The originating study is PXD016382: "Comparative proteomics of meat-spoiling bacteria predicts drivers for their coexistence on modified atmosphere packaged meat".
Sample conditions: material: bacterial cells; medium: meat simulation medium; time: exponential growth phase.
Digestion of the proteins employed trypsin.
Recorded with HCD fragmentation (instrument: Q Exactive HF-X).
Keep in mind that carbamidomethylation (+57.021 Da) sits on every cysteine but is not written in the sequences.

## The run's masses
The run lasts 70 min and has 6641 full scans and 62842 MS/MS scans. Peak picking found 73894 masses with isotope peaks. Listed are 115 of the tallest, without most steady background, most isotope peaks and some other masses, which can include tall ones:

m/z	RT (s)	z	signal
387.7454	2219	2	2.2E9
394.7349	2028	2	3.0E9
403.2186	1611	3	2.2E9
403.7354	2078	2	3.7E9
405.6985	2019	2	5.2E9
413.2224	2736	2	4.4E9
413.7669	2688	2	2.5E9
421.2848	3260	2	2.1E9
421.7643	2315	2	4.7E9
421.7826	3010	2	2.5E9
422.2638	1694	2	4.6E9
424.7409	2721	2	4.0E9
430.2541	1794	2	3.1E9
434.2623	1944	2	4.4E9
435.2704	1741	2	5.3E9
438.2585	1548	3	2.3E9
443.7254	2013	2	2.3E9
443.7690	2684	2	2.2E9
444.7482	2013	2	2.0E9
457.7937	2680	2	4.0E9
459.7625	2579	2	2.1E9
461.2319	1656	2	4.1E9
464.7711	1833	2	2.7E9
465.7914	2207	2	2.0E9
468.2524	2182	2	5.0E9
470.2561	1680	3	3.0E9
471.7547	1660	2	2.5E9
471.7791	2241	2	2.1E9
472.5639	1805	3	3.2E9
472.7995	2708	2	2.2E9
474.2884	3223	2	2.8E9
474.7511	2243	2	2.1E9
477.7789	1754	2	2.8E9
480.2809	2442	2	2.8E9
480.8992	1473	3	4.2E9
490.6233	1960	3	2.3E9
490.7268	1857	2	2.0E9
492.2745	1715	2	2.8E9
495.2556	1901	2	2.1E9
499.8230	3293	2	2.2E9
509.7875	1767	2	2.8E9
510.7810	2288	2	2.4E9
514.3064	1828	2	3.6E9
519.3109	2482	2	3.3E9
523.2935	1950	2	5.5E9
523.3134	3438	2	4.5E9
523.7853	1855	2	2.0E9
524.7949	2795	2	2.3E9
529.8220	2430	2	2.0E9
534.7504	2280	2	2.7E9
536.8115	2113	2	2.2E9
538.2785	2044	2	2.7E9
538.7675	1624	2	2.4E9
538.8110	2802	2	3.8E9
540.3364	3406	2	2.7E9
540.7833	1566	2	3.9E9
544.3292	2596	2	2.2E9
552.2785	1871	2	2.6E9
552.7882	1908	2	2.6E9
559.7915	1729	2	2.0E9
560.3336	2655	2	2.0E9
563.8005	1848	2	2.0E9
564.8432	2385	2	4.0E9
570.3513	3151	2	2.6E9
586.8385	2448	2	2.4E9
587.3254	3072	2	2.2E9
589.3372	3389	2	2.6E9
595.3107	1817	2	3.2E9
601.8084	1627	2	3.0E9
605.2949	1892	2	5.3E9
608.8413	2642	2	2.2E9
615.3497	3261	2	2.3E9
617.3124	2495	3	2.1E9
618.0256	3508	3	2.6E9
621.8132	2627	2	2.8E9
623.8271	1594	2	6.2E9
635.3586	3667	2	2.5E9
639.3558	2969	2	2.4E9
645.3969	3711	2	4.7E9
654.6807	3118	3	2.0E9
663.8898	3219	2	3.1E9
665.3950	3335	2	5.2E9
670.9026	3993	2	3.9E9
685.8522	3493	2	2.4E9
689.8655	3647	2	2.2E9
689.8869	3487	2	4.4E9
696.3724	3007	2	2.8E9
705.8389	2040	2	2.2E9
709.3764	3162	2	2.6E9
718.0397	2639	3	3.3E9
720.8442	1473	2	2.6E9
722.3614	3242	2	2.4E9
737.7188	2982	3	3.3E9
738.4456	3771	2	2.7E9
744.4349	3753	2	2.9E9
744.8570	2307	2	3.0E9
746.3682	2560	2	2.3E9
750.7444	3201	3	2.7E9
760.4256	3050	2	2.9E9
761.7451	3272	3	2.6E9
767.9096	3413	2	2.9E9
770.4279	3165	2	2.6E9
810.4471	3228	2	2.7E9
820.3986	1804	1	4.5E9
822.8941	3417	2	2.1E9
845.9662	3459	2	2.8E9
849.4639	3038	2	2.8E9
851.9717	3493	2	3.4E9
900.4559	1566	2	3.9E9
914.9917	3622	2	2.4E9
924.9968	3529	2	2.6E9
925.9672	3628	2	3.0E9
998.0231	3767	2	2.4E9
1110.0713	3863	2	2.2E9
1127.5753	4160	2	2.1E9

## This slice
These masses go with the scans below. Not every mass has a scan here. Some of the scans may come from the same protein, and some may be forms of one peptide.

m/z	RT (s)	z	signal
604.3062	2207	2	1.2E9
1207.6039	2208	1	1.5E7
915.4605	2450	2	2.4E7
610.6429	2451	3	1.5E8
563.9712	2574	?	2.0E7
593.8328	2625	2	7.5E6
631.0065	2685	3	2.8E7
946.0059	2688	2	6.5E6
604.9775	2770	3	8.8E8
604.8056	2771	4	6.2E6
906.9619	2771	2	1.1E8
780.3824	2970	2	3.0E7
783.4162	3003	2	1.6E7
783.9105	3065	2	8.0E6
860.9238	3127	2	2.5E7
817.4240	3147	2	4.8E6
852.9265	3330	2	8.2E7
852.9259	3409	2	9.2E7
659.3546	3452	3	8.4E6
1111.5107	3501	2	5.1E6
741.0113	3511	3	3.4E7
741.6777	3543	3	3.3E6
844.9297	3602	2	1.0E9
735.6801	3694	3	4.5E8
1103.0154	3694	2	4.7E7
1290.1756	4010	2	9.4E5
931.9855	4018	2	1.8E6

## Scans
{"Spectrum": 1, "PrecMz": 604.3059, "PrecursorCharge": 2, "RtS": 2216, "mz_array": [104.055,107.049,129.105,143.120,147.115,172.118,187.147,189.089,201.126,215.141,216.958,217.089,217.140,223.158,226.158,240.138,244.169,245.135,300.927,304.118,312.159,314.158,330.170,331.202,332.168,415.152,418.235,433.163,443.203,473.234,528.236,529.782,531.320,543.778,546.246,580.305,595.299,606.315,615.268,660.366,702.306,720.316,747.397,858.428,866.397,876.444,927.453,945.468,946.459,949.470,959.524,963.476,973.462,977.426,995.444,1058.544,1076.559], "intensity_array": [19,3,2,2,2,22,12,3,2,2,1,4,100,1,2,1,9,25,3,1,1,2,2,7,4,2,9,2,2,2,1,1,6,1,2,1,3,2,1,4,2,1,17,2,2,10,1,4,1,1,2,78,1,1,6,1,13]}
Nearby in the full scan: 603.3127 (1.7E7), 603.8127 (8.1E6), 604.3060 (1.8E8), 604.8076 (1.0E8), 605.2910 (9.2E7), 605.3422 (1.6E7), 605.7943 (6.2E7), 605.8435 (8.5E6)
Assigned peaks: 104.055 is imm. M; 129.105 is y(1)-H2O; 147.115 is y(1); 201.126 is LS internal; 217.140 is a(2); 226.158 is y(2)-H2O; 244.169 is y(2); 245.135 is b(2); 304.118 is SES internal; 312.159 is LSE-H2O internal; 314.158 is b(3)-H2O; 330.170 is LSE internal; 331.202 is y(3); 332.168 is b(3); 418.235 is y(4); 433.163 is SESE internal; 443.203 is b(4)-H2O; 473.234 is y(9)-H2O^2+; 529.782 is y(10)-H2O^2+; 531.320 is y(5); 595.299 is p-H2O^2+; 660.366 is y(6); 747.397 is y(7); 858.428 is y(8)-H2O; 876.444 is y(8); 945.468 is y(9)-H2O; 963.476 is y(9); 1058.544 is y(10)-H2O; 1076.559 is y(10)
Match: MLSESEISSPK [high, 99%]

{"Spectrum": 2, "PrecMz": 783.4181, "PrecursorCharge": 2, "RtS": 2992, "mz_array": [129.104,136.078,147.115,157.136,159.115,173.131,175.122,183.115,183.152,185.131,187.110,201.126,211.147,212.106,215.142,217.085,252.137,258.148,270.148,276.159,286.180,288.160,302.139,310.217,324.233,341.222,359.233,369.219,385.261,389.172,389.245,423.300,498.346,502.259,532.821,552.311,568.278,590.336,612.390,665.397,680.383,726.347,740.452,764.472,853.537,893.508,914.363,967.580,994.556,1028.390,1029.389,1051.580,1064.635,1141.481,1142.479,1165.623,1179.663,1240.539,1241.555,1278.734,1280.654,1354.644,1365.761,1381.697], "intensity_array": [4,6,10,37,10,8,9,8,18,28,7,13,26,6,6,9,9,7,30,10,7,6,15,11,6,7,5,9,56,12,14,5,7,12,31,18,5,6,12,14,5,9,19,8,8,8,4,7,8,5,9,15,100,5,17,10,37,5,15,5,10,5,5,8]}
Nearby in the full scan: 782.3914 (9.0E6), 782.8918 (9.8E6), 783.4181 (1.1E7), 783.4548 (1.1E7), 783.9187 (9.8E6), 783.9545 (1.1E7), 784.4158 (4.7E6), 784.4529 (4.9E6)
Assigned peaks: 129.104 is y(1)-H2O; 136.078 is imm. Y; 147.115 is y(1); 157.136 is a(2); 185.131 is b(2); 258.148 is y(2)-H2O; 276.159 is y(2); 286.180 is b(3); 389.245 is y(3); 552.311 is y(4); 665.397 is y(5); 764.472 is y(6); 893.508 is y(7); 994.556 is y(8); 1051.580 is y(9); 1165.623 is y(10); 1280.654 is y(11); 1381.697 is y(12)
Match: ALTDNGTEVLYLEK [high, 99%]
Probable second peptide in the scan: LSSVDPNLQNIPIR, 2+, precursor 783.45. Ions: 175.122 is y(1); 201.126 is b(2); 288.160 is b(3); 385.261 is y(3); 498.346 is y(4); 502.259 is b(5); 612.390 is y(5); 740.452 is y(6); 853.537 is y(7); 967.580 is y(8); 1064.635 is y(9); 1179.663 is y(10); 1278.734 is y(11); 1365.761 is y(12)

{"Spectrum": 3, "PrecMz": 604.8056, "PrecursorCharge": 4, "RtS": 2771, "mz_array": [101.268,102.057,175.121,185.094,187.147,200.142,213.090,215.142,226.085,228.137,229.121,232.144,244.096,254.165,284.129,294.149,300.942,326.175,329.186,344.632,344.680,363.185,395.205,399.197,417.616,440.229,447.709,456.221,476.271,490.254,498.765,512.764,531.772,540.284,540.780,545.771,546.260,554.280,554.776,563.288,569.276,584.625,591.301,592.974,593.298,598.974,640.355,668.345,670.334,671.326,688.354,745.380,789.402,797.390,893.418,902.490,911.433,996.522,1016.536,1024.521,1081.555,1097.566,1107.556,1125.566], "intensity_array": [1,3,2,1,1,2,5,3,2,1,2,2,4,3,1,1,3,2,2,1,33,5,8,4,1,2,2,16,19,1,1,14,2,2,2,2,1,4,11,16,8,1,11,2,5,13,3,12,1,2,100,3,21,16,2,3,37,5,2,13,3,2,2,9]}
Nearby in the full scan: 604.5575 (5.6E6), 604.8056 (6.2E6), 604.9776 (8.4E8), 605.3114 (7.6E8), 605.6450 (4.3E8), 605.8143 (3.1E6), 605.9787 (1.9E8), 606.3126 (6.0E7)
Assigned peaks: 102.057 is imm. E; 185.094 is PD-CO internal; 187.147 is LT-CO internal; 200.142 is NL-CO internal; 213.090 is PD internal; 215.142 is LT internal; 226.085 is EN-H2O internal; 228.137 is NL internal; 229.121 is EV internal; 244.096 is EN internal; 254.165 is b(2); 284.129 is PGE internal; 326.175 is PDI internal; 329.186 is NLT internal; 399.197 is b(7)^2+; 440.229 is b(4); 447.709 is b(8)-NH3^2+; 456.221 is b(8)^2+; 512.764 is b(9)^2+; 531.772 is y(9)-NH3^2+; 540.284 is y(9)^2+; 540.780 is y(9)^2+ isotope; 554.280 is b(10)-H2O^2+; 554.776 is b(10)-NH3^2+; 563.288 is b(10)^2+; 569.276 is b(5); 598.974 is b(16)^3+; 640.355 is a(6); 668.345 is b(6); 797.390 is b(7); 893.418 is b(8)-H2O; 911.433 is b(8); 996.522 is a(9); 1024.521 is b(9); 1097.566 is a(10); 1107.556 is b(10)-H2O; 1125.566 is b(10)
Match: RPGEEVENLTPDIMGRLLFDD [high, 99%]

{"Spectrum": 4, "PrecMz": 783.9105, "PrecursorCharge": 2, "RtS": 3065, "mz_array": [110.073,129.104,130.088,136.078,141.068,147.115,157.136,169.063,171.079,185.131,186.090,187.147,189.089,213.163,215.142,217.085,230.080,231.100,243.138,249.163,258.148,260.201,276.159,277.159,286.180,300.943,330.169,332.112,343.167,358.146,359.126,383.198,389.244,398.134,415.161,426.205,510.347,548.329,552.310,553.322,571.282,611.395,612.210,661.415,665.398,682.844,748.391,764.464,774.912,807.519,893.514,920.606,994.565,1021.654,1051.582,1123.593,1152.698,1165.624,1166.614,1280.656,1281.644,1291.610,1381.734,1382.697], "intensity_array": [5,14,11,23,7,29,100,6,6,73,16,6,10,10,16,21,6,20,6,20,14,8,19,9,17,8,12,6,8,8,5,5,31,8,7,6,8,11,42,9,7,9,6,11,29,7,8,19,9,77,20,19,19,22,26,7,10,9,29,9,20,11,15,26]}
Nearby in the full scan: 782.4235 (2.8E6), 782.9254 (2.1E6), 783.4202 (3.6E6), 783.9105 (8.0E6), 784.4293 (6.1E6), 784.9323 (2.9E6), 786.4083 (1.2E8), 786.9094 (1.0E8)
Relative to scan 2, the neutral mass is about 0.98 Da heavier. Recurring here: that scan's y(2), y(3), y(4), y(5), y(6), y(7), y(8) and y(9). Moved by the same mass: that scan's y(10) to 1166.614, y(11) to 1281.644, y(12) to 1382.697.
Assigned peaks: 129.104 is y(1)-H2O; 130.088 is y(1)-NH3; 136.078 is imm. Y; 147.115 is y(1); 157.136 is a(2); 185.131 is b(2); 187.147 is LT-CO internal; 189.089 is TD-CO internal; 213.163 is VL internal; 215.142 is LT internal; 217.085 is TD internal; 231.100 is TE internal; 243.138 is LE internal; 249.163 is LY-CO internal; 258.148 is y(2)-H2O; 276.159 is y(2); 277.159 is LY internal; 286.180 is b(3); 330.169 is LTD internal; 332.112 is TDN(deam) internal; 383.198 is b(4)-H2O; 389.244 is y(3); 552.310 is y(4); 665.398 is y(5); 682.844 is y(12)-H2O^2+; 748.391 is y(13)^2+; 764.464 is y(6); 893.514 is y(7); 994.565 is y(8); 1051.582 is y(9); 1166.614 is y(10); 1281.644 is y(11); 1382.697 is y(12)
Match: ALTDN(deam)GTEVLYLEK [high, 99%]

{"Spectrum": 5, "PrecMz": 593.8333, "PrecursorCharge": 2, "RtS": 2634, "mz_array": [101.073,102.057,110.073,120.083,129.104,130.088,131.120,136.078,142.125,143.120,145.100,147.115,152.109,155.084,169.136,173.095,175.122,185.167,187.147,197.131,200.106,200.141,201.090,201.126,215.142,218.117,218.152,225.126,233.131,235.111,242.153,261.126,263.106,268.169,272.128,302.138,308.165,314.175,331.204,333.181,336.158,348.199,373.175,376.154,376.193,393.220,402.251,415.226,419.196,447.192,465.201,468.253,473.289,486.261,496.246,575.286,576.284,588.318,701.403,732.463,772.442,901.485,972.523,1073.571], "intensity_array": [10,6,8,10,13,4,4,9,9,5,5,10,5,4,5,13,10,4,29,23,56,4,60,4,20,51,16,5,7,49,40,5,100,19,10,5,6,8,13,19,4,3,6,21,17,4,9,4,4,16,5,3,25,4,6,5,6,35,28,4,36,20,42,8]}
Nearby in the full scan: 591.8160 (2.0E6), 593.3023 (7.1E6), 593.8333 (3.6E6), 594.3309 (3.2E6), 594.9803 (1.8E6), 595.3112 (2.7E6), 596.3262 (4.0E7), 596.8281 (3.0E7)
Assigned peaks: 102.057 is imm. E; 175.122 is y(1); 187.147 is a(2); 197.131 is b(2)-H2O; 215.142 is b(2); 268.169 is b(3)-H2O; 272.128 is AEA internal; 302.138 is TAE internal; 314.175 is EAI internal; 373.175 is TAEA internal; 402.251 is y(4); 415.226 is b(4); 468.253 is b(5)-H2O; 473.289 is y(5); 486.261 is b(5); 588.318 is y(6); 701.403 is y(7); 772.442 is y(8); 901.485 is y(9); 972.523 is y(10); 1073.571 is y(11)
Match: LTAEAIDAGGIR [high, 99%]

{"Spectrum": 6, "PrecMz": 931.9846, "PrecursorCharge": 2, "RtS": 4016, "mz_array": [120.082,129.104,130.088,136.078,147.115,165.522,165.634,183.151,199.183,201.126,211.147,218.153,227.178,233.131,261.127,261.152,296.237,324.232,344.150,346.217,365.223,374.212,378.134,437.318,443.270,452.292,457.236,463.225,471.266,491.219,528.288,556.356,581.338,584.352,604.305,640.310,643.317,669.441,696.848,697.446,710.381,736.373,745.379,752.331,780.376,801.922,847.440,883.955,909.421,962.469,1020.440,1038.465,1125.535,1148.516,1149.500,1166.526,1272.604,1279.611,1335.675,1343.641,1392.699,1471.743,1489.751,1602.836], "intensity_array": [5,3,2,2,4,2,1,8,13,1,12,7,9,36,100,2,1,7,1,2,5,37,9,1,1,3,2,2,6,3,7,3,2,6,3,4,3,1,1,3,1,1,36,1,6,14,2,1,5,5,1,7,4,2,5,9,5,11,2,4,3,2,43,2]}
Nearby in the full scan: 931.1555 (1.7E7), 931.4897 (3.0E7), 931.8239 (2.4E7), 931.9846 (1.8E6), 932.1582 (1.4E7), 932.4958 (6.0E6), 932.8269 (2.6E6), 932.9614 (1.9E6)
Assigned peaks: 120.082 is imm. F; 129.104 is y(1)-H2O; 130.088 is y(1)-NH3; 136.078 is imm. Y; 147.115 is y(1); 183.151 is LP-CO internal; 199.183 is II-CO internal; 201.126 is y(2)-NH3; 211.147 is LP internal; 218.153 is y(2); 227.178 is II internal; 233.131 is a(2); 261.127 is b(2); 324.232 is LPI internal; 346.217 is a(3); 365.223 is y(3); 374.212 is b(3); 437.318 is LPII internal; 443.270 is a(4); 452.292 is PIIQ internal; 471.266 is b(4); 528.288 is y(4); 556.356 is a(5); 581.338 is PIIQE internal; 584.352 is b(5); 640.310 is y(10)^2+; 643.317 is y(5); 696.848 is y(11)^2+; 710.381 is PIIQEE internal; 736.373 is y(12)-H2O^2+; 745.379 is y(12)^2+; 780.376 is y(6); 801.922 is y(13)^2+; 909.421 is y(7); 1038.465 is y(8); 1148.516 is y(9)-H2O; 1149.500 is y(9)-NH3; 1166.526 is y(9); 1279.611 is y(10); 1335.675 is b(11); 1392.699 is y(11); 1471.743 is y(12)-H2O; 1489.751 is y(12); 1602.836 is y(13)
Match: PYLPIIQEEHDYFAK [high, 99%]

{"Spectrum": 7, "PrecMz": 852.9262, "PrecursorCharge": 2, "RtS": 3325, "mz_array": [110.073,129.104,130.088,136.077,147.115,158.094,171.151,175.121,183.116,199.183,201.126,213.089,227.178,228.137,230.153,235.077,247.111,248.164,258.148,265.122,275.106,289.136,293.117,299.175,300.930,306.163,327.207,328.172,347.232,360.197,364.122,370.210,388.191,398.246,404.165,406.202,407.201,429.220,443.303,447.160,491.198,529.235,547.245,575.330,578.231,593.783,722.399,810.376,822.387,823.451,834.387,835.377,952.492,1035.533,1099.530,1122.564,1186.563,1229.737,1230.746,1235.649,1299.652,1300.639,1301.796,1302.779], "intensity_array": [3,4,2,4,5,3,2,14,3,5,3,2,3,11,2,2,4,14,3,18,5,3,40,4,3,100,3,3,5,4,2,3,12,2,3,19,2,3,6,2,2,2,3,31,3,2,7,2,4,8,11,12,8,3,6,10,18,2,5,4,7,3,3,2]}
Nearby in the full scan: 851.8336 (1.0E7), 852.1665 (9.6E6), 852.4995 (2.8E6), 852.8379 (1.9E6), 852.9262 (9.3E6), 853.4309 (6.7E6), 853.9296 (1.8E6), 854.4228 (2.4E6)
Assigned peaks: 129.104 is y(1)-H2O; 130.088 is y(1)-NH3; 136.077 is imm. Y; 147.115 is y(1); 183.116 is LS-H2O internal; 199.183 is LL-CO internal; 201.126 is LS internal; 227.178 is LL internal; 230.153 is y(2)-H2O; 235.077 is SM(ox) internal; 248.164 is y(2); 265.122 is a(2); 275.106 is b(2)-H2O; 293.117 is b(2); 328.172 is PMV internal; 347.232 is y(3); 364.122 is SM(ox)E internal; 388.191 is b(3)-H2O; 406.202 is b(3); 429.220 is PMVT internal; 575.330 is y(5); 593.783 is y(10)^2+; 722.399 is y(6); 823.451 is y(7); 952.492 is y(8); 1035.533 is y(9)-CH4SO; 1099.530 is y(9); 1122.564 is y(10)-CH4SO; 1186.563 is y(10); 1235.649 is y(11)-CH4SO; 1299.652 is y(11)
Match: EYLLSM(ox)ETFPMVTK [high, 99%]

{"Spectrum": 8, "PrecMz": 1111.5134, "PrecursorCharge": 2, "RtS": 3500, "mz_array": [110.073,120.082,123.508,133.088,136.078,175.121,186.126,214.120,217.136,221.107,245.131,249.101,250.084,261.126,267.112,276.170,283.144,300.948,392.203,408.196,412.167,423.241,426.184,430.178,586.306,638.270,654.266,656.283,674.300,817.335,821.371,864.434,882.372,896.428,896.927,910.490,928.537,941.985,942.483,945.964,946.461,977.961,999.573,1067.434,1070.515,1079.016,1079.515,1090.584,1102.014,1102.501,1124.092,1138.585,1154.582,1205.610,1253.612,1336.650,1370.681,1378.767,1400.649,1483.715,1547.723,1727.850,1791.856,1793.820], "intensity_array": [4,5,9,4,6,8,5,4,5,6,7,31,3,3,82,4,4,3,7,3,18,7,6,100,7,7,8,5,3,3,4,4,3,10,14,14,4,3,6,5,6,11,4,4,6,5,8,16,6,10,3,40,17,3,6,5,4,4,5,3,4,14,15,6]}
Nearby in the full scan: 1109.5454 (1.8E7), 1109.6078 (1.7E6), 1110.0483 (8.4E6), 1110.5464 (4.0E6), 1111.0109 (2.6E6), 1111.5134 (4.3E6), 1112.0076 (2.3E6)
Assigned peaks: 110.073 is imm. H; 120.082 is imm. F; 136.078 is imm. Y; 175.121 is y(1); 217.136 is PF-CO internal; 245.131 is PF internal; 249.101 is b(2)-H2O; 261.126 is YP internal; 267.112 is b(2); 276.170 is y(2); 392.203 is PFF internal; 408.196 is YPF internal; 412.167 is b(3)-H2O; 423.241 is y(3); 430.178 is b(3); 586.306 is y(4); 654.266 is PFFM(ox)D internal; 674.300 is b(5); 821.371 is b(6); 896.428 is y(14)^2+; 896.927 is y(14)^2+ isotope; 910.490 is y(7); 945.964 is y(15)-CH4SO^2+; 946.461 is y(15)-CH4SO^2+ isotope; 977.961 is y(15)^2+; 1079.016 is p-CH4SO^2+; 1079.515 is p-CH4SO^2+ isotope; 1102.014 is p-H2O^2+; 1102.501 is p-NH3^2+; 1138.585 is y(9); 1253.612 is y(10); 1336.650 is y(11)-CH4SO; 1400.649 is y(11); 1483.715 is y(12)-CH4SO; 1547.723 is y(12); 1727.850 is y(14)-CH4SO; 1791.856 is y(14)
Match: EHYPFFM(ox)DPMPNLYFTR as its M+1 isotope [high, 98%]

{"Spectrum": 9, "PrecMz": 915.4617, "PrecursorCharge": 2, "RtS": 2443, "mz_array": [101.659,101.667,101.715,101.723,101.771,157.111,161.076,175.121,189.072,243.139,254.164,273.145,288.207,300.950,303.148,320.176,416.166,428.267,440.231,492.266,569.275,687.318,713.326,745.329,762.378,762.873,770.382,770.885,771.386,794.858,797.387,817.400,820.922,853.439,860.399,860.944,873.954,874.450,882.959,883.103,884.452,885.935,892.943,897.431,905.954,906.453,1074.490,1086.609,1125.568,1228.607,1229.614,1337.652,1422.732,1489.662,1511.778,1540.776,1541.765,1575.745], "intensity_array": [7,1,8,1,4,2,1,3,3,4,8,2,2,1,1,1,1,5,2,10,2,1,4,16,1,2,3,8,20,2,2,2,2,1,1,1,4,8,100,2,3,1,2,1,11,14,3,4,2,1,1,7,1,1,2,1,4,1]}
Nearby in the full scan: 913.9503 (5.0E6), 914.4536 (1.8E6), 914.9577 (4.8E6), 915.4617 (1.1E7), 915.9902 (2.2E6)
Assigned peaks: 157.111 is y(1)-H2O; 175.121 is y(1); 254.164 is b(2); 428.267 is y(4)-CH4SO; 440.231 is b(4); 492.266 is y(4); 569.275 is b(5); 687.318 is y(6)-NH3; 797.387 is b(7); 882.959 is p-CH4SO^2+; 905.954 is p-H2O^2+; 906.453 is p-NH3^2+; 1125.568 is b(10); 1337.652 is b(12); 1575.745 is y(14)
Match: RPGEEVENLTPDIM(ox)GR as its M+1 isotope [fairly high, 85%]

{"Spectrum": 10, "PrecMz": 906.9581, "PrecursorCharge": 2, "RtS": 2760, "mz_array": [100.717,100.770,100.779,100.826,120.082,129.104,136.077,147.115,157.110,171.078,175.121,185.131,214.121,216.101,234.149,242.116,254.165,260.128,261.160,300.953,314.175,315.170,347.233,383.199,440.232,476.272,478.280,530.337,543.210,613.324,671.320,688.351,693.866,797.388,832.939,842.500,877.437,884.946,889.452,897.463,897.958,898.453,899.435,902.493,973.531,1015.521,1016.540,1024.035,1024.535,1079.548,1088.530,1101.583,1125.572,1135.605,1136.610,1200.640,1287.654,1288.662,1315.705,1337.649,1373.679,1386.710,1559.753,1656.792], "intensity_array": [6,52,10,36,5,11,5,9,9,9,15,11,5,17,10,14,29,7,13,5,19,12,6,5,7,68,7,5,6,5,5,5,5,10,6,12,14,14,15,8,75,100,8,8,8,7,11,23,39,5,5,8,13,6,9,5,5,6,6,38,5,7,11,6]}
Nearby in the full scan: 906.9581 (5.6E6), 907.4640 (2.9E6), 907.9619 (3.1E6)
Compared with scan 3, this peptide measures about 603.29 Da lighter. Shared peaks include that scan's b(2), b(4), b(7), b(9) and b(10).
Assigned peaks: 157.110 is y(1)-H2O; 175.121 is y(1); 254.165 is b(2); 440.232 is b(4); 476.272 is y(4); 671.320 is y(6)-NH3; 688.351 is y(6); 797.388 is b(7); 897.958 is p-H2O^2+; 898.453 is p-NH3^2+; 902.493 is y(8); 1016.540 is y(9); 1024.535 is b(9); 1125.572 is b(10); 1337.649 is b(12); 1373.679 is y(12); 1559.753 is y(14); 1656.792 is y(15)
Match: RPGEEVENLTPDIMGR [high, 99%]

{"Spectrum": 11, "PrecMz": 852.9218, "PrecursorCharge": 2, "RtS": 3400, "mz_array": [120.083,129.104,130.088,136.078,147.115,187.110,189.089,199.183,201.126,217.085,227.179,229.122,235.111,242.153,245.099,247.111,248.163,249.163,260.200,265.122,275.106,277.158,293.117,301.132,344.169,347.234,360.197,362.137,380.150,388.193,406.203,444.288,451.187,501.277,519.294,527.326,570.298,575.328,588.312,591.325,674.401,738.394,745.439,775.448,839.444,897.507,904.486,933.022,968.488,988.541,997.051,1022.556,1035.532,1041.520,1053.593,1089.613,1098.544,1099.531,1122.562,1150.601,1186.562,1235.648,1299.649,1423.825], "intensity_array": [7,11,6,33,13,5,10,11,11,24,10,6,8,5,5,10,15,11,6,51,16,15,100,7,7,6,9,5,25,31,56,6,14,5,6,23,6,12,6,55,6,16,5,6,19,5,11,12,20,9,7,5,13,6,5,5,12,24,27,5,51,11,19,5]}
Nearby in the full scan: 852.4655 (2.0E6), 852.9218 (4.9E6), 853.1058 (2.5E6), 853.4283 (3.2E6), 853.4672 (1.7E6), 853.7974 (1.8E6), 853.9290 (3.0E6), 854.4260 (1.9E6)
Same precursor as scan 7. A modification may sit on another residue here, which would move the fragments between the two sites. Shared peaks include that scan's b(2), b(3), y(1), y(2), y(3), y(9), y(10) and y(11).
Assigned peaks: 120.083 is imm. F; 129.104 is y(1)-H2O; 130.088 is y(1)-NH3; 136.078 is imm. Y; 147.115 is y(1); 199.183 is LL-CO internal; 201.126 is LS internal; 227.179 is LL internal; 245.099 is PM(ox) internal; 248.163 is y(2); 249.163 is YL-CO internal; 265.122 is a(2); 275.106 is b(2)-H2O; 277.158 is YL internal; 293.117 is b(2); 344.169 is PM(ox)V internal; 347.234 is y(3); 388.193 is b(3)-H2O; 406.203 is b(3); 501.277 is b(4)-H2O; 527.326 is y(5)-CH4SO; 588.312 is b(5)-H2O; 591.325 is y(5); 674.401 is y(6)-CH4SO; 738.394 is y(6); 775.448 is y(7)-CH4SO; 839.444 is y(7); 904.486 is y(8)-CH4SO; 968.488 is y(8); 1035.532 is y(9)-CH4SO; 1099.531 is y(9); 1122.562 is y(10)-CH4SO; 1186.562 is y(10); 1235.648 is y(11)-CH4SO; 1299.649 is y(11)
Match: EYLLSMETFPM(ox)VTK [fairly high, 90%]

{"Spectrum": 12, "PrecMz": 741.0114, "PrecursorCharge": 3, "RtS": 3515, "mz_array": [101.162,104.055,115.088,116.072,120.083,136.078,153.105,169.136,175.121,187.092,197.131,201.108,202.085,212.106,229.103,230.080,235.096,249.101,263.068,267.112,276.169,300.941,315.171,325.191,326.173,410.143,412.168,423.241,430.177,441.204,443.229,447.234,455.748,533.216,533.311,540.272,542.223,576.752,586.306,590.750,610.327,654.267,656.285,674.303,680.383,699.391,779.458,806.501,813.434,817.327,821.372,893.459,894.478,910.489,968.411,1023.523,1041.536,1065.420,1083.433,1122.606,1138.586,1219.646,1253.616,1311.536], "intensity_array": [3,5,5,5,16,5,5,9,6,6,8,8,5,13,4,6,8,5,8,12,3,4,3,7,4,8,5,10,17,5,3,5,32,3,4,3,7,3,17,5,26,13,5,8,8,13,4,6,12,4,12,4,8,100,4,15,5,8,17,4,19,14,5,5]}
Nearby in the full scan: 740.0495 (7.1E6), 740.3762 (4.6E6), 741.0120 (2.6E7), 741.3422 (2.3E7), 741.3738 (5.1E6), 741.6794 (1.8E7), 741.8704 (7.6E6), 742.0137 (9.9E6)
Assigned peaks: 104.055 is imm. M; 120.083 is imm. F; 136.078 is imm. Y; 175.121 is y(1); 201.108 is PM-CO internal; 212.106 is PN internal; 229.103 is PM internal; 249.101 is b(2)-H2O; 267.112 is b(2); 276.169 is y(2); 325.191 is PNL internal; 410.143 is FM(ox)D internal; 412.168 is b(3)-H2O; 423.241 is y(3); 430.177 is b(3); 447.234 is y(7)-NH3^2+; 455.748 is y(7)^2+; 533.216 is b(8)-H2O^2+; 542.223 is b(8)^2+; 586.306 is y(4); 590.750 is b(9)^2+; 654.267 is PFFM(ox)D internal; 656.285 is b(5)-H2O; 674.303 is b(5); 699.391 is y(5); 813.434 is y(6); 821.372 is b(6); 893.459 is y(7)-NH3; 910.489 is y(7); 968.411 is b(7); 1023.523 is y(8)-H2O; 1041.536 is y(8); 1065.420 is b(8)-H2O; 1083.433 is b(8); 1138.586 is y(9); 1253.616 is y(10); 1311.536 is b(10)
Match: EHYPFFM(ox)DPMPNLYFTR [high, 99%]

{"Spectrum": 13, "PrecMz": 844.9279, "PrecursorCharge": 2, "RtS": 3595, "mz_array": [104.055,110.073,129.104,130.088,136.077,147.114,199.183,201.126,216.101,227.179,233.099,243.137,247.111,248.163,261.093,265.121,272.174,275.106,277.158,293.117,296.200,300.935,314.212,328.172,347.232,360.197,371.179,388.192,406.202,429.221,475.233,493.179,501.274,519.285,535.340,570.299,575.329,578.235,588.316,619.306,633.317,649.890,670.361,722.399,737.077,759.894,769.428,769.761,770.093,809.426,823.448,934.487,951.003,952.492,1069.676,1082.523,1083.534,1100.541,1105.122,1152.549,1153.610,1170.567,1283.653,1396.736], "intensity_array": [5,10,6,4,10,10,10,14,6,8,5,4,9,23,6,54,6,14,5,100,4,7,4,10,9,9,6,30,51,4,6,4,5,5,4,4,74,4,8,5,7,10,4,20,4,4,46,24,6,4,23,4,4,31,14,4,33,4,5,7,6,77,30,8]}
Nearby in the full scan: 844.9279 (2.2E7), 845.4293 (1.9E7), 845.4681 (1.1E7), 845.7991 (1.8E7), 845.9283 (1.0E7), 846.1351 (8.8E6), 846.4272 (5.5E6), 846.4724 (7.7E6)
Relative to scan 11, the neutral mass is about 15.99 Da lighter. The peaks in common include scan 11's b(2), b(3), y(1), y(2) and y(3). Moved by the same mass: scan 11's y(5) to 575.329, y(6) to 722.399, y(7) to 823.448, y(8) to 952.492, y(9) to 1083.534.
Assigned peaks: 104.055 is imm. M; 129.104 is y(1)-H2O; 130.088 is y(1)-NH3; 136.077 is imm. Y; 147.114 is y(1); 199.183 is LL-CO internal; 201.126 is LS internal; 227.179 is LL internal; 233.099 is ME-CO internal; 248.163 is y(2); 261.093 is ME internal; 265.121 is a(2); 275.106 is b(2)-H2O; 277.158 is YL internal; 293.117 is b(2); 296.200 is LLS-H2O internal; 314.212 is LLS internal; 328.172 is PMV internal; 347.232 is y(3); 388.192 is b(3)-H2O; 406.202 is b(3); 429.221 is PMVT internal; 501.274 is b(4)-H2O; 519.285 is b(4); 575.329 is y(5); 722.399 is y(6); 823.448 is y(7); 934.487 is y(8)-H2O; 952.492 is y(8); 1083.534 is y(9); 1152.549 is y(10)-H2O; 1170.567 is y(10); 1283.653 is y(11); 1396.736 is y(12)
Match: EYLLSMETFPMVTK [high, 99%]

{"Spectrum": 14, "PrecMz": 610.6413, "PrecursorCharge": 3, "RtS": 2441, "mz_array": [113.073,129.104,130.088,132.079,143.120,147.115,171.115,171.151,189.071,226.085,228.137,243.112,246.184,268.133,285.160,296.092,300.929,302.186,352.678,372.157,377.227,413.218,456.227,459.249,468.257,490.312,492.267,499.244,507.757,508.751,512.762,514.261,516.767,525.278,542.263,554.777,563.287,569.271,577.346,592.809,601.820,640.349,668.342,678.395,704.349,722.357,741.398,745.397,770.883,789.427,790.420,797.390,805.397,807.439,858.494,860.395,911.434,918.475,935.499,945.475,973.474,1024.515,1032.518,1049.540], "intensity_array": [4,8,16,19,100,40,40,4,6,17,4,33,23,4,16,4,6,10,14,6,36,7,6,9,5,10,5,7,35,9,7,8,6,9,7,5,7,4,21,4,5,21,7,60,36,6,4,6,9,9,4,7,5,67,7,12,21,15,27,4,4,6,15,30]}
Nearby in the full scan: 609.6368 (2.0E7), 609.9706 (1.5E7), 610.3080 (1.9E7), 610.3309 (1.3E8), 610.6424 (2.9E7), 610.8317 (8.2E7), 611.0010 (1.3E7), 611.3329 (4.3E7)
Assigned peaks: 352.678 is y(6)^2+; 456.227 is b(8)^2+; 492.267 is y(4); 507.757 is y(9)-H2O^2+; 512.762 is b(9)^2+; 516.767 is y(9)^2+; 554.777 is b(10)-NH3^2+; 563.287 is b(10)^2+; 569.271 is b(5); 640.349 is a(6); 668.342 is b(6); 704.349 is y(6); 741.398 is y(7)-CH4SO; 797.390 is b(7); 805.397 is y(7); 911.434 is b(8); 918.475 is y(8); 1024.515 is b(9); 1032.518 is y(9)
Match: RPGEEVENLTPDIM(ox)GR as its M+1 isotope [fairly high, 90%]

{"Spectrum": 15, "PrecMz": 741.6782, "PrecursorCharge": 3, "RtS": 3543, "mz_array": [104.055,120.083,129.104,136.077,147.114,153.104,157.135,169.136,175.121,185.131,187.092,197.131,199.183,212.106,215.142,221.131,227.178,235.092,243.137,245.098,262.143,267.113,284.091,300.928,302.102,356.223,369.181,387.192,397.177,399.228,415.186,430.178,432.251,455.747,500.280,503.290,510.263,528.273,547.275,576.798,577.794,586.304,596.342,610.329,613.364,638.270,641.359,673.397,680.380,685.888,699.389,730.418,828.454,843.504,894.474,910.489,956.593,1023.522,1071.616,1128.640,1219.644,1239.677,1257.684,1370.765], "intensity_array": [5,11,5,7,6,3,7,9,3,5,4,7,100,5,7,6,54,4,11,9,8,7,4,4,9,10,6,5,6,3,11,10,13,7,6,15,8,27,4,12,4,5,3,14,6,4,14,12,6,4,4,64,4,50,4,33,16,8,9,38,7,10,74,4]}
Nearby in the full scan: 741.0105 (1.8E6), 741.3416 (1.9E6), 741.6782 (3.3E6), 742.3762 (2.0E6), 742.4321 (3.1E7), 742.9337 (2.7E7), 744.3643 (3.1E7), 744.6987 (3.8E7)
Assigned peaks: 104.055 is imm. M; 120.083 is imm. F; 136.077 is imm. Y; 175.121 is y(1); 267.113 is b(2); 430.178 is b(3); 455.747 is y(7)^2+; 577.794 is y(9)^2+; 586.304 is y(4); 699.389 is y(5); 910.489 is y(7)
Match: EHYPFFMDPM(ox)PNLYFTR as its M+2 isotope [low, 60%]

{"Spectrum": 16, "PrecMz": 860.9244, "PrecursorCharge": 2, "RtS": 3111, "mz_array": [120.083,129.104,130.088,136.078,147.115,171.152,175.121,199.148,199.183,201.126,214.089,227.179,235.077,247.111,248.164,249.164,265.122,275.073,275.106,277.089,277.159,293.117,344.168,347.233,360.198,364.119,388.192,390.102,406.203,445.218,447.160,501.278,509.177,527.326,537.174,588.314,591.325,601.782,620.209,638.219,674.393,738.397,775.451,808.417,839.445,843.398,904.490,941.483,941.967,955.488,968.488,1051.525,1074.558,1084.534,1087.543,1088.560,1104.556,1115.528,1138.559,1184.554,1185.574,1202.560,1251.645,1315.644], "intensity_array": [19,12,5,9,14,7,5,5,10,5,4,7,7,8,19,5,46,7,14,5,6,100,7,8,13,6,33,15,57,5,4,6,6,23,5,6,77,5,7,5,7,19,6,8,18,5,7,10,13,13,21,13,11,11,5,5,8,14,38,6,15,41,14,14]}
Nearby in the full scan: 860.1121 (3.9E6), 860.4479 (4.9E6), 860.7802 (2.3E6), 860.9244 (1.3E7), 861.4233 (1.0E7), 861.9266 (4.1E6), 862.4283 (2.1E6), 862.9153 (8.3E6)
Relative to scan 7, the neutral mass is about 16.00 Da heavier. Shared peaks include that scan's b(2), b(3), y(1), y(2) and y(3). Shifted by that mass: scan 7's y(5) to 591.325, y(6) to 738.397, y(7) to 839.445, y(8) to 968.488, y(9) to 1115.528.
Assigned peaks: 120.083 is imm. F; 129.104 is y(1)-H2O; 130.088 is y(1)-NH3; 136.078 is imm. Y; 147.115 is y(1); 199.183 is LL-CO internal; 201.126 is LS internal; 227.179 is LL internal; 235.077 is SM(ox) internal; 248.164 is y(2); 249.164 is YL-CO internal; 265.122 is a(2); 275.106 is b(2)-H2O; 277.089 is M(ox)E internal; 277.159 is YL internal; 293.117 is b(2); 344.168 is PM(ox)V internal; 347.233 is y(3); 364.119 is SM(ox)E internal; 388.192 is b(3)-H2O; 406.203 is b(3); 445.218 is PM(ox)VT internal; 501.278 is b(4)-H2O; 527.326 is y(5)-CH4SO; 588.314 is b(5)-H2O; 591.325 is y(5); 601.782 is y(10)^2+; 674.393 is y(6)-CH4SO; 738.397 is y(6); 839.445 is y(7); 904.490 is y(8)-CH4SO; 968.488 is y(8); 1051.525 is y(9)-CH4SO; 1115.528 is y(9); 1138.559 is y(10)-CH4SO; 1184.554 is y(10)-H2O; 1202.560 is y(10); 1251.645 is y(11)-CH4SO; 1315.644 is y(11)
Match: EYLLSM(ox)ETFPM(ox)VTK [high, 99%]

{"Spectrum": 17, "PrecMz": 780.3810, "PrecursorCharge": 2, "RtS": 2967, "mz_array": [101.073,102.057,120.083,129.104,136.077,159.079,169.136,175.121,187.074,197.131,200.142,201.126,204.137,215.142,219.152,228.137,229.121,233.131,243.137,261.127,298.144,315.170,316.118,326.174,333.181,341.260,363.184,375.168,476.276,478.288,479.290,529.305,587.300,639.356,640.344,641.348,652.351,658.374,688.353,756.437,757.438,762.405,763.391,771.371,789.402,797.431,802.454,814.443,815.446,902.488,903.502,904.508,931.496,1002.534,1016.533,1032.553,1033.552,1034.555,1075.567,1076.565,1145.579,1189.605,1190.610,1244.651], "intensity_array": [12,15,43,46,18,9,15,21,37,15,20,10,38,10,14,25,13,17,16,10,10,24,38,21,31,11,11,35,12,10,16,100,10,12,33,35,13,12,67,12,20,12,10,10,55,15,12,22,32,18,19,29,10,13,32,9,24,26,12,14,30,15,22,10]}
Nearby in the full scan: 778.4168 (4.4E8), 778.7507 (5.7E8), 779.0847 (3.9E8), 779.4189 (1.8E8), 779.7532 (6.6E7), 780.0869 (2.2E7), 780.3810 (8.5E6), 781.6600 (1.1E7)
Compared with scan 10, the neutral mass is about 253.15 Da lighter. Shared peaks include that scan's y(1), y(4), y(6), y(8) and y(9). Shifted by that mass: that scan's b(4) to 187.074 (b(2) here).
Assigned peaks: 102.057 is imm. E; 159.079 is a(2); 175.121 is y(1); 187.074 is b(2); 316.118 is b(3); 326.174 is PDI internal; 363.184 is y(3); 476.276 is y(4); 688.353 is y(6); 771.371 is p-H2O^2+; 789.402 is y(7); 902.488 is y(8); 1016.533 is y(9); 1145.579 is y(10); 1244.651 is y(11)
Match: GEEVENLTPDIMGR [high, 99%]

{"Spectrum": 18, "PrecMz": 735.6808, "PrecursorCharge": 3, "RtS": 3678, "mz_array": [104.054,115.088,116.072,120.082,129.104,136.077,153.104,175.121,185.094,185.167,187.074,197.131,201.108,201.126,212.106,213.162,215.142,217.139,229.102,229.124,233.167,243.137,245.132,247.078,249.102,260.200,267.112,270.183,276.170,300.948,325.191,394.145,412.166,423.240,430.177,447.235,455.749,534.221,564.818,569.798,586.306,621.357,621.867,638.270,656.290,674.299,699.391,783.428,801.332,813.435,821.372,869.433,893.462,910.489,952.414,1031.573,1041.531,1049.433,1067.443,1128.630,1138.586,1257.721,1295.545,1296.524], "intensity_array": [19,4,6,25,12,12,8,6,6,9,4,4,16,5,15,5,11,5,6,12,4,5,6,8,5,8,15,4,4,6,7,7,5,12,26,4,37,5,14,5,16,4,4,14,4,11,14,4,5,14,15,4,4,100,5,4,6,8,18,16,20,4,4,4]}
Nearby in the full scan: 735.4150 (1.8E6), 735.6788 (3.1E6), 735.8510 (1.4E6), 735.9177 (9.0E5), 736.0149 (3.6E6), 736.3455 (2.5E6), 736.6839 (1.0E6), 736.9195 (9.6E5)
Against scan 12, this peptide measures about 15.99 Da lighter. Shared peaks include that scan's y(3), y(4), y(5), y(6), y(7), y(7)^2+, y(8) and y(9). Moved by the same mass, divided by the ion's charge: that scan's b(7) to 952.414, b(8) to 1067.443, b(8)^2+ to 534.221, b(10) to 1295.545.
Assigned peaks: 104.054 is imm. M; 120.082 is imm. F; 136.077 is imm. Y; 175.121 is y(1); 201.108 is PM-CO internal; 212.106 is PN internal; 229.102 is PM internal; 245.132 is PF internal; 247.078 is MD internal; 249.102 is b(2)-H2O; 267.112 is b(2); 276.170 is y(2); 325.191 is PNL internal; 394.145 is FMD internal; 412.166 is b(3)-H2O; 423.240 is y(3); 430.177 is b(3); 447.235 is y(7)-NH3^2+; 455.749 is y(7)^2+; 534.221 is b(8)^2+; 569.798 is y(9)^2+; 586.306 is y(4); 638.270 is PFFMD internal; 656.290 is b(5)-H2O; 674.299 is b(5); 699.391 is y(5); 813.435 is y(6); 821.372 is b(6); 893.462 is y(7)-NH3; 910.489 is y(7); 952.414 is b(7); 1041.531 is y(8); 1049.433 is b(8)-H2O; 1067.443 is b(8); 1138.586 is y(9); 1295.545 is b(10)
Match: EHYPFFMDPMPNLYFTR [high, 99%]

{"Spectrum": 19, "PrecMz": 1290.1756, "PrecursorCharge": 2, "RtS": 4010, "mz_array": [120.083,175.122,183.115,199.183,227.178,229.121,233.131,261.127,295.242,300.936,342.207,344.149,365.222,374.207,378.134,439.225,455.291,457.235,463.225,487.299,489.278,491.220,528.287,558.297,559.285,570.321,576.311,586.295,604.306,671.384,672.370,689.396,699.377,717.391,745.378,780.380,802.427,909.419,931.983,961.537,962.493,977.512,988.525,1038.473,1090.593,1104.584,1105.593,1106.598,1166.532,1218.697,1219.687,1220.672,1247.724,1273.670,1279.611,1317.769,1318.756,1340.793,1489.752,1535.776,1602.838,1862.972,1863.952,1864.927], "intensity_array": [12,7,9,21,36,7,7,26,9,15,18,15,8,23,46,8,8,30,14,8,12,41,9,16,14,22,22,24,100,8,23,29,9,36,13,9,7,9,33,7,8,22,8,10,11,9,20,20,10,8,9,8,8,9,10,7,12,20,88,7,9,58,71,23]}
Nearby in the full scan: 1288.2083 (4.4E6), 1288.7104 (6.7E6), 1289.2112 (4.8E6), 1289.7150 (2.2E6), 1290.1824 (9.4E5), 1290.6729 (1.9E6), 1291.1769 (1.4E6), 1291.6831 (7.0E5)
Against scan 6, this peptide measures about 716.38 Da heavier. Shared peaks include that scan's y(6), y(7), y(8), y(9), y(10), y(12), y(12)^2+ and y(13). Moved by the same mass: that scan's b(2) to 977.512 (b(8) here), b(3) to 1090.593 (b(9) here).
Assigned peaks: 120.083 is imm. F; 199.183 is a(2); 227.178 is b(2); 229.121 is DI internal; 233.131 is PY-CO internal; 261.127 is PY internal; 344.149 is DDI internal; 365.222 is y(3); 378.134 is FDD internal; 487.299 is IPYL internal; 489.278 is b(4); 491.220 is LFDD internal; 528.287 is y(4); 576.311 is a(5); 586.295 is b(5)-H2O; 604.306 is b(5); 689.396 is a(6); 699.377 is b(6)-H2O; 717.391 is b(6); 745.378 is y(12)^2+; 780.380 is y(6); 909.419 is y(7); 931.983 is y(15)^2+; 977.512 is b(8); 988.525 is y(16)^2+; 1038.473 is y(8); 1090.593 is b(9); 1166.532 is y(9); 1279.611 is y(10); 1489.752 is y(12); 1602.838 is y(13); 1862.972 is y(15)
Match: LLFDDIPYLPIIQEEHDYFAK [high, 99%]

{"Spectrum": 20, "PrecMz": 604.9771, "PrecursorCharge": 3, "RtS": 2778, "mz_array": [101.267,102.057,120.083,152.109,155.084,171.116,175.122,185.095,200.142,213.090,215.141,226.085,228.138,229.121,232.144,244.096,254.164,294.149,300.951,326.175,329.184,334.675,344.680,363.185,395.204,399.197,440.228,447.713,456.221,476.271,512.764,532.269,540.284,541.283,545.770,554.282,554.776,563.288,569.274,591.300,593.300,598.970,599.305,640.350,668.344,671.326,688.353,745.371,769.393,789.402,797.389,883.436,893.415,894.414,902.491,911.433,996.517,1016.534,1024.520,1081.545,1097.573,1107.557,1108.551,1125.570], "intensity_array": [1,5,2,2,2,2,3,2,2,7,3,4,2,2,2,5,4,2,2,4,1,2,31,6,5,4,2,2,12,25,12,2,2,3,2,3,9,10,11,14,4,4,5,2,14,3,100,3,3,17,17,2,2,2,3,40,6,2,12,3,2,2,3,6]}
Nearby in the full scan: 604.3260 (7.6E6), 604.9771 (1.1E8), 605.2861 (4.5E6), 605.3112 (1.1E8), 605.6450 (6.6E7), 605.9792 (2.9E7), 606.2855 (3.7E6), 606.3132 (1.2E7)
The same neutral mass as scan 10, in a different charge state and at about the same time. Recurring here: that scan's b(7), b(9), b(10), y(1), y(4), y(6), y(8) and y(9).
Assigned peaks: 102.057 is imm. E; 155.084 is PG internal; 175.122 is y(1); 185.095 is PD-CO internal; 200.142 is NL-CO internal; 213.090 is PD internal; 215.141 is LT internal; 226.085 is EN-H2O internal; 228.138 is NL internal; 229.121 is EV internal; 232.144 is y(2); 244.096 is EN internal; 254.164 is b(2); 326.175 is PDI internal; 329.184 is NLT internal; 334.675 is b(6)^2+; 344.680 is y(6)^2+; 363.185 is y(3); 395.204 is y(7)^2+; 399.197 is b(7)^2+; 440.228 is b(4); 456.221 is b(8)^2+; 476.271 is y(4); 512.764 is b(9)^2+; 541.283 is a(5); 554.282 is b(10)-H2O^2+; 554.776 is b(10)-NH3^2+; 563.288 is b(10)^2+; 569.274 is b(5); 591.300 is y(5); 598.970 is p-H2O^3+; 599.305 is p-NH3^3+; 640.350 is a(6); 668.344 is b(6); 671.326 is y(6)-NH3; 688.353 is y(6); 769.393 is a(7); 789.402 is y(7); 797.389 is b(7); 883.436 is a(8); 893.415 is b(8)-H2O; 894.414 is b(8)-NH3; 902.491 is y(8); 911.433 is b(8); 996.517 is a(9); 1016.534 is y(9); 1024.520 is b(9); 1097.573 is a(10); 1107.557 is b(10)-H2O; 1108.551 is b(10)-NH3; 1125.570 is b(10)
Match: RPGEEVENLTPDIMGR [high, 99%]

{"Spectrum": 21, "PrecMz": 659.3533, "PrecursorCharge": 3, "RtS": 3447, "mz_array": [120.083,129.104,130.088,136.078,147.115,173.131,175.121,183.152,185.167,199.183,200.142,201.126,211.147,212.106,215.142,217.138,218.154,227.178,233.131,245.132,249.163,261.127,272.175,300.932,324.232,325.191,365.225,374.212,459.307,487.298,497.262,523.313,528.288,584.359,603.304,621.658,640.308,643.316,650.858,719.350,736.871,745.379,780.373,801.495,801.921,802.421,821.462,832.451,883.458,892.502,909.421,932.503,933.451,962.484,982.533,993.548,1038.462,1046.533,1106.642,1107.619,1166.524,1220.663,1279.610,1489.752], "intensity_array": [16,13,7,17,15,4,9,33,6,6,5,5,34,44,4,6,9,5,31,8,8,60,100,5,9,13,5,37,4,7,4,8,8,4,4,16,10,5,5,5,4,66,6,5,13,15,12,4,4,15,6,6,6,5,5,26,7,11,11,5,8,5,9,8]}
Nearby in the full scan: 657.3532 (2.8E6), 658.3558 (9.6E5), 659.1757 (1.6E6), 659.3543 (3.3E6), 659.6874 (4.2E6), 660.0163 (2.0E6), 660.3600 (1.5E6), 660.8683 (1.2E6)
Against scan 6, this peptide measures about 113.08 Da heavier. Recurring here: scan 6's y(7), y(8), y(9), y(10), y(10)^2+, y(12), y(12)^2+ and y(13)^2+. Shifted by that mass: scan 6's b(2) to 374.212 (b(3) here), b(3) to 487.298 (b(4) here).
Assigned peaks: 120.083 is imm. F; 129.104 is y(1)-H2O; 130.088 is y(1)-NH3; 136.078 is imm. Y; 147.115 is y(1); 183.152 is a(2); 200.142 is y(2)-H2O; 201.126 is y(2)-NH3; 211.147 is b(2); 218.154 is y(2); 324.232 is LPI internal; 365.225 is y(3); 374.212 is b(3); 487.298 is b(4); 528.288 is y(4); 621.658 is y(15)^3+; 640.308 is y(10)^2+; 643.316 is y(5); 736.871 is y(12)-NH3^2+; 745.379 is y(12)^2+; 780.373 is y(6); 801.921 is y(13)^2+; 802.421 is y(13)^2+ isotope; 883.458 is y(14)^2+; 909.421 is y(7); 1038.462 is y(8); 1166.524 is y(9); 1279.610 is y(10); 1489.752 is y(12)
Match: IPYLPIIQEEHDYFAK [high, 99%]

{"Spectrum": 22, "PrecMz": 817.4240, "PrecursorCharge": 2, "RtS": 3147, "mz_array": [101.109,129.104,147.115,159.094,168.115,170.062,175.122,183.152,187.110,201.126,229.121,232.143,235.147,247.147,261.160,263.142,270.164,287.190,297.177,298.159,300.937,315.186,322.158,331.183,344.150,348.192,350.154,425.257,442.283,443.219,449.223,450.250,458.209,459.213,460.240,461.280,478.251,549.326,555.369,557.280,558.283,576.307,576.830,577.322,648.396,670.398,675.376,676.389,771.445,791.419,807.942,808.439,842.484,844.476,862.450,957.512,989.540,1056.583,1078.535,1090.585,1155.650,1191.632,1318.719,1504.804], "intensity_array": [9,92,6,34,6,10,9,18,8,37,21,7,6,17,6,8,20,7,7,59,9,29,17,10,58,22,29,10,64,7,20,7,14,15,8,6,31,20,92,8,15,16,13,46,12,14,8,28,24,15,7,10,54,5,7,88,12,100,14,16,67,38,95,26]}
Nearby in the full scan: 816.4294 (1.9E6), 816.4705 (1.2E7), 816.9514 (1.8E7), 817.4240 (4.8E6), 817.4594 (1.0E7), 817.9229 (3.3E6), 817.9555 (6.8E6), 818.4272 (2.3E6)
Assigned peaks: 101.109 is imm. K; 129.104 is y(1)-H2O; 147.115 is y(1); 201.126 is a(2); 229.121 is b(2); 261.160 is y(2); 344.150 is b(3); 348.192 is y(3); 443.219 is b(4); 461.280 is y(4); 576.307 is y(5); 675.376 is y(6); 989.540 is y(9); 1090.585 is y(10); 1191.632 is y(11)
Match: DIDVTTSNLVDISNK [fairly high, 90%]
Probable second peptide in the scan: KWYVVDATDIPLGR, 2+, precursor 816.95. Ions: 175.122 is y(1); 232.143 is y(2); 315.186 is b(2); 442.283 is y(4); 478.251 is b(3); 555.369 is y(5); 577.322 is b(4); 670.398 is y(6); 676.389 is b(5); 771.445 is y(7); 791.419 is b(6); 842.484 is y(8); 957.512 is y(9); 1056.583 is y(10); 1078.535 is b(9); 1155.650 is y(11); 1318.719 is y(12); 1504.804 is y(13)

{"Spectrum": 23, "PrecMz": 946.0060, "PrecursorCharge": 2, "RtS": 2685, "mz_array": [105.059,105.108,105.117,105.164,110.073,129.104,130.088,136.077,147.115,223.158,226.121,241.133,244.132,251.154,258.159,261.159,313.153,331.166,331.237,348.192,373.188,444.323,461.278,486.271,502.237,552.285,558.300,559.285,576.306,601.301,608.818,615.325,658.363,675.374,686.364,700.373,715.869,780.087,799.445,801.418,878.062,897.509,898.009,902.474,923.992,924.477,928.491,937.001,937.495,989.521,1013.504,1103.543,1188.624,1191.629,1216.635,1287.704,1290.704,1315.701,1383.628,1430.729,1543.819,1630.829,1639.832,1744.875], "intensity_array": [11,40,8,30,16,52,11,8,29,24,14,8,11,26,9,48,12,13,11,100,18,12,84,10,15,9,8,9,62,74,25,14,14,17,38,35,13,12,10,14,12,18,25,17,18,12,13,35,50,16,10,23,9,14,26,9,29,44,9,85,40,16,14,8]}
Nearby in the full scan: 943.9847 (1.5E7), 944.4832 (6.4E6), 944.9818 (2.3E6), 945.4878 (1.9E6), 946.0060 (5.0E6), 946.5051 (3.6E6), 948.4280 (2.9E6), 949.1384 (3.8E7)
Against scan 22, the neutral mass is about 257.16 Da heavier. The peaks in common include scan 22's y(1), y(2), y(3), y(4), y(5), y(6) and y(11). Moved by the same mass: that scan's b(3) to 601.301 (b(5) here), b(4) to 700.373 (b(6) here).
Assigned peaks: 129.104 is y(1)-H2O; 130.088 is y(1)-NH3; 147.115 is y(1); 241.133 is b(2)-NH3; 244.132 is y(2)-NH3; 258.159 is b(2); 261.159 is y(2); 331.166 is y(3)-NH3; 348.192 is y(3); 373.188 is b(3); 461.278 is y(4); 486.271 is b(4); 552.285 is b(10)^2+; 558.300 is y(5)-H2O; 559.285 is y(5)-NH3; 576.306 is y(5); 601.301 is b(5); 608.818 is b(11)^2+; 658.363 is b(12)^2+; 675.374 is y(6); 700.373 is b(6); 715.869 is b(13)^2+; 801.418 is b(7); 902.474 is b(8); 937.001 is p-H2O^2+; 937.495 is p-NH3^2+; 1103.543 is b(10); 1191.629 is y(11); 1216.635 is b(11); 1287.704 is a(12); 1290.704 is y(12); 1315.701 is b(12); 1430.729 is b(13); 1543.819 is b(14); 1630.829 is b(15); 1744.875 is b(16)
Match: TRDIDVTTSNLVDISNK [high, 99%]

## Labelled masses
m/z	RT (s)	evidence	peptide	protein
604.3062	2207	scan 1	MLSESEISSPK	arcA
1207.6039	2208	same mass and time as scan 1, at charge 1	MLSESEISSPK	arcA
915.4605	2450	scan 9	RPGEEVENLTPDIM(ox)GR as its M+1 isotope	arcA
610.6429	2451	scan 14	RPGEEVENLTPDIM(ox)GR as its M+1 isotope	arcA
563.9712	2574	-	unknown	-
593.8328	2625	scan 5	LTAEAIDAGGIR	arcA
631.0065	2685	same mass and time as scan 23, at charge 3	TRDIDVTTSNLVDISNK	arcA
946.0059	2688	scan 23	TRDIDVTTSNLVDISNK	arcA
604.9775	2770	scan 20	RPGEEVENLTPDIMGR	arcA
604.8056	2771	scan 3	RPGEEVENLTPDIMGRLLFDD	arcA
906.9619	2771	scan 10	RPGEEVENLTPDIMGR	arcA
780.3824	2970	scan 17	GEEVENLTPDIMGR	arcA
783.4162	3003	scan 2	ALTDNGTEVLYLEK	arcA
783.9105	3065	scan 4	ALTDN(deam)GTEVLYLEK	arcA
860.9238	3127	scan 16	EYLLSM(ox)ETFPM(ox)VTK	arcA
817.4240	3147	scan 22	DIDVTTSNLVDISNK	arcA
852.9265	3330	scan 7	EYLLSM(ox)ETFPMVTK	arcA
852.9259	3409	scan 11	EYLLSMETFPM(ox)VTK	arcA
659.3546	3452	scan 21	IPYLPIIQEEHDYFAK	arcA
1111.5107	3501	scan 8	EHYPFFM(ox)DPMPNLYFTR as its M+1 isotope	arcA
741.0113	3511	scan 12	EHYPFFM(ox)DPMPNLYFTR	arcA
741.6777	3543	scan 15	EHYPFFMDPM(ox)PNLYFTR as its M+2 isotope (uncertain)	arcA, if the peptide is right
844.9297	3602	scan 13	EYLLSMETFPMVTK	arcA
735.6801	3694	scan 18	EHYPFFMDPMPNLYFTR	arcA
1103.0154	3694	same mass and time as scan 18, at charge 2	EHYPFFMDPMPNLYFTR	arcA
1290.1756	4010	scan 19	LLFDDIPYLPIIQEEHDYFAK	arcA
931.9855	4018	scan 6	PYLPIIQEEHDYFAK	arcA

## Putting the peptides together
- Scans 1, 2, 3, 4, 5, 6, 7, 8, 9, 10, 11, 12, 13, 14, 16, 17, 18, 19, 20, 21, 22 and 23: 13 peptides of Arginine deiminase (arcA, A0AAW9JM70). These scans cover residues 21-83, 90-100, 107-120 and 127-160 of its 412 residues. Scan 15 may belong here too.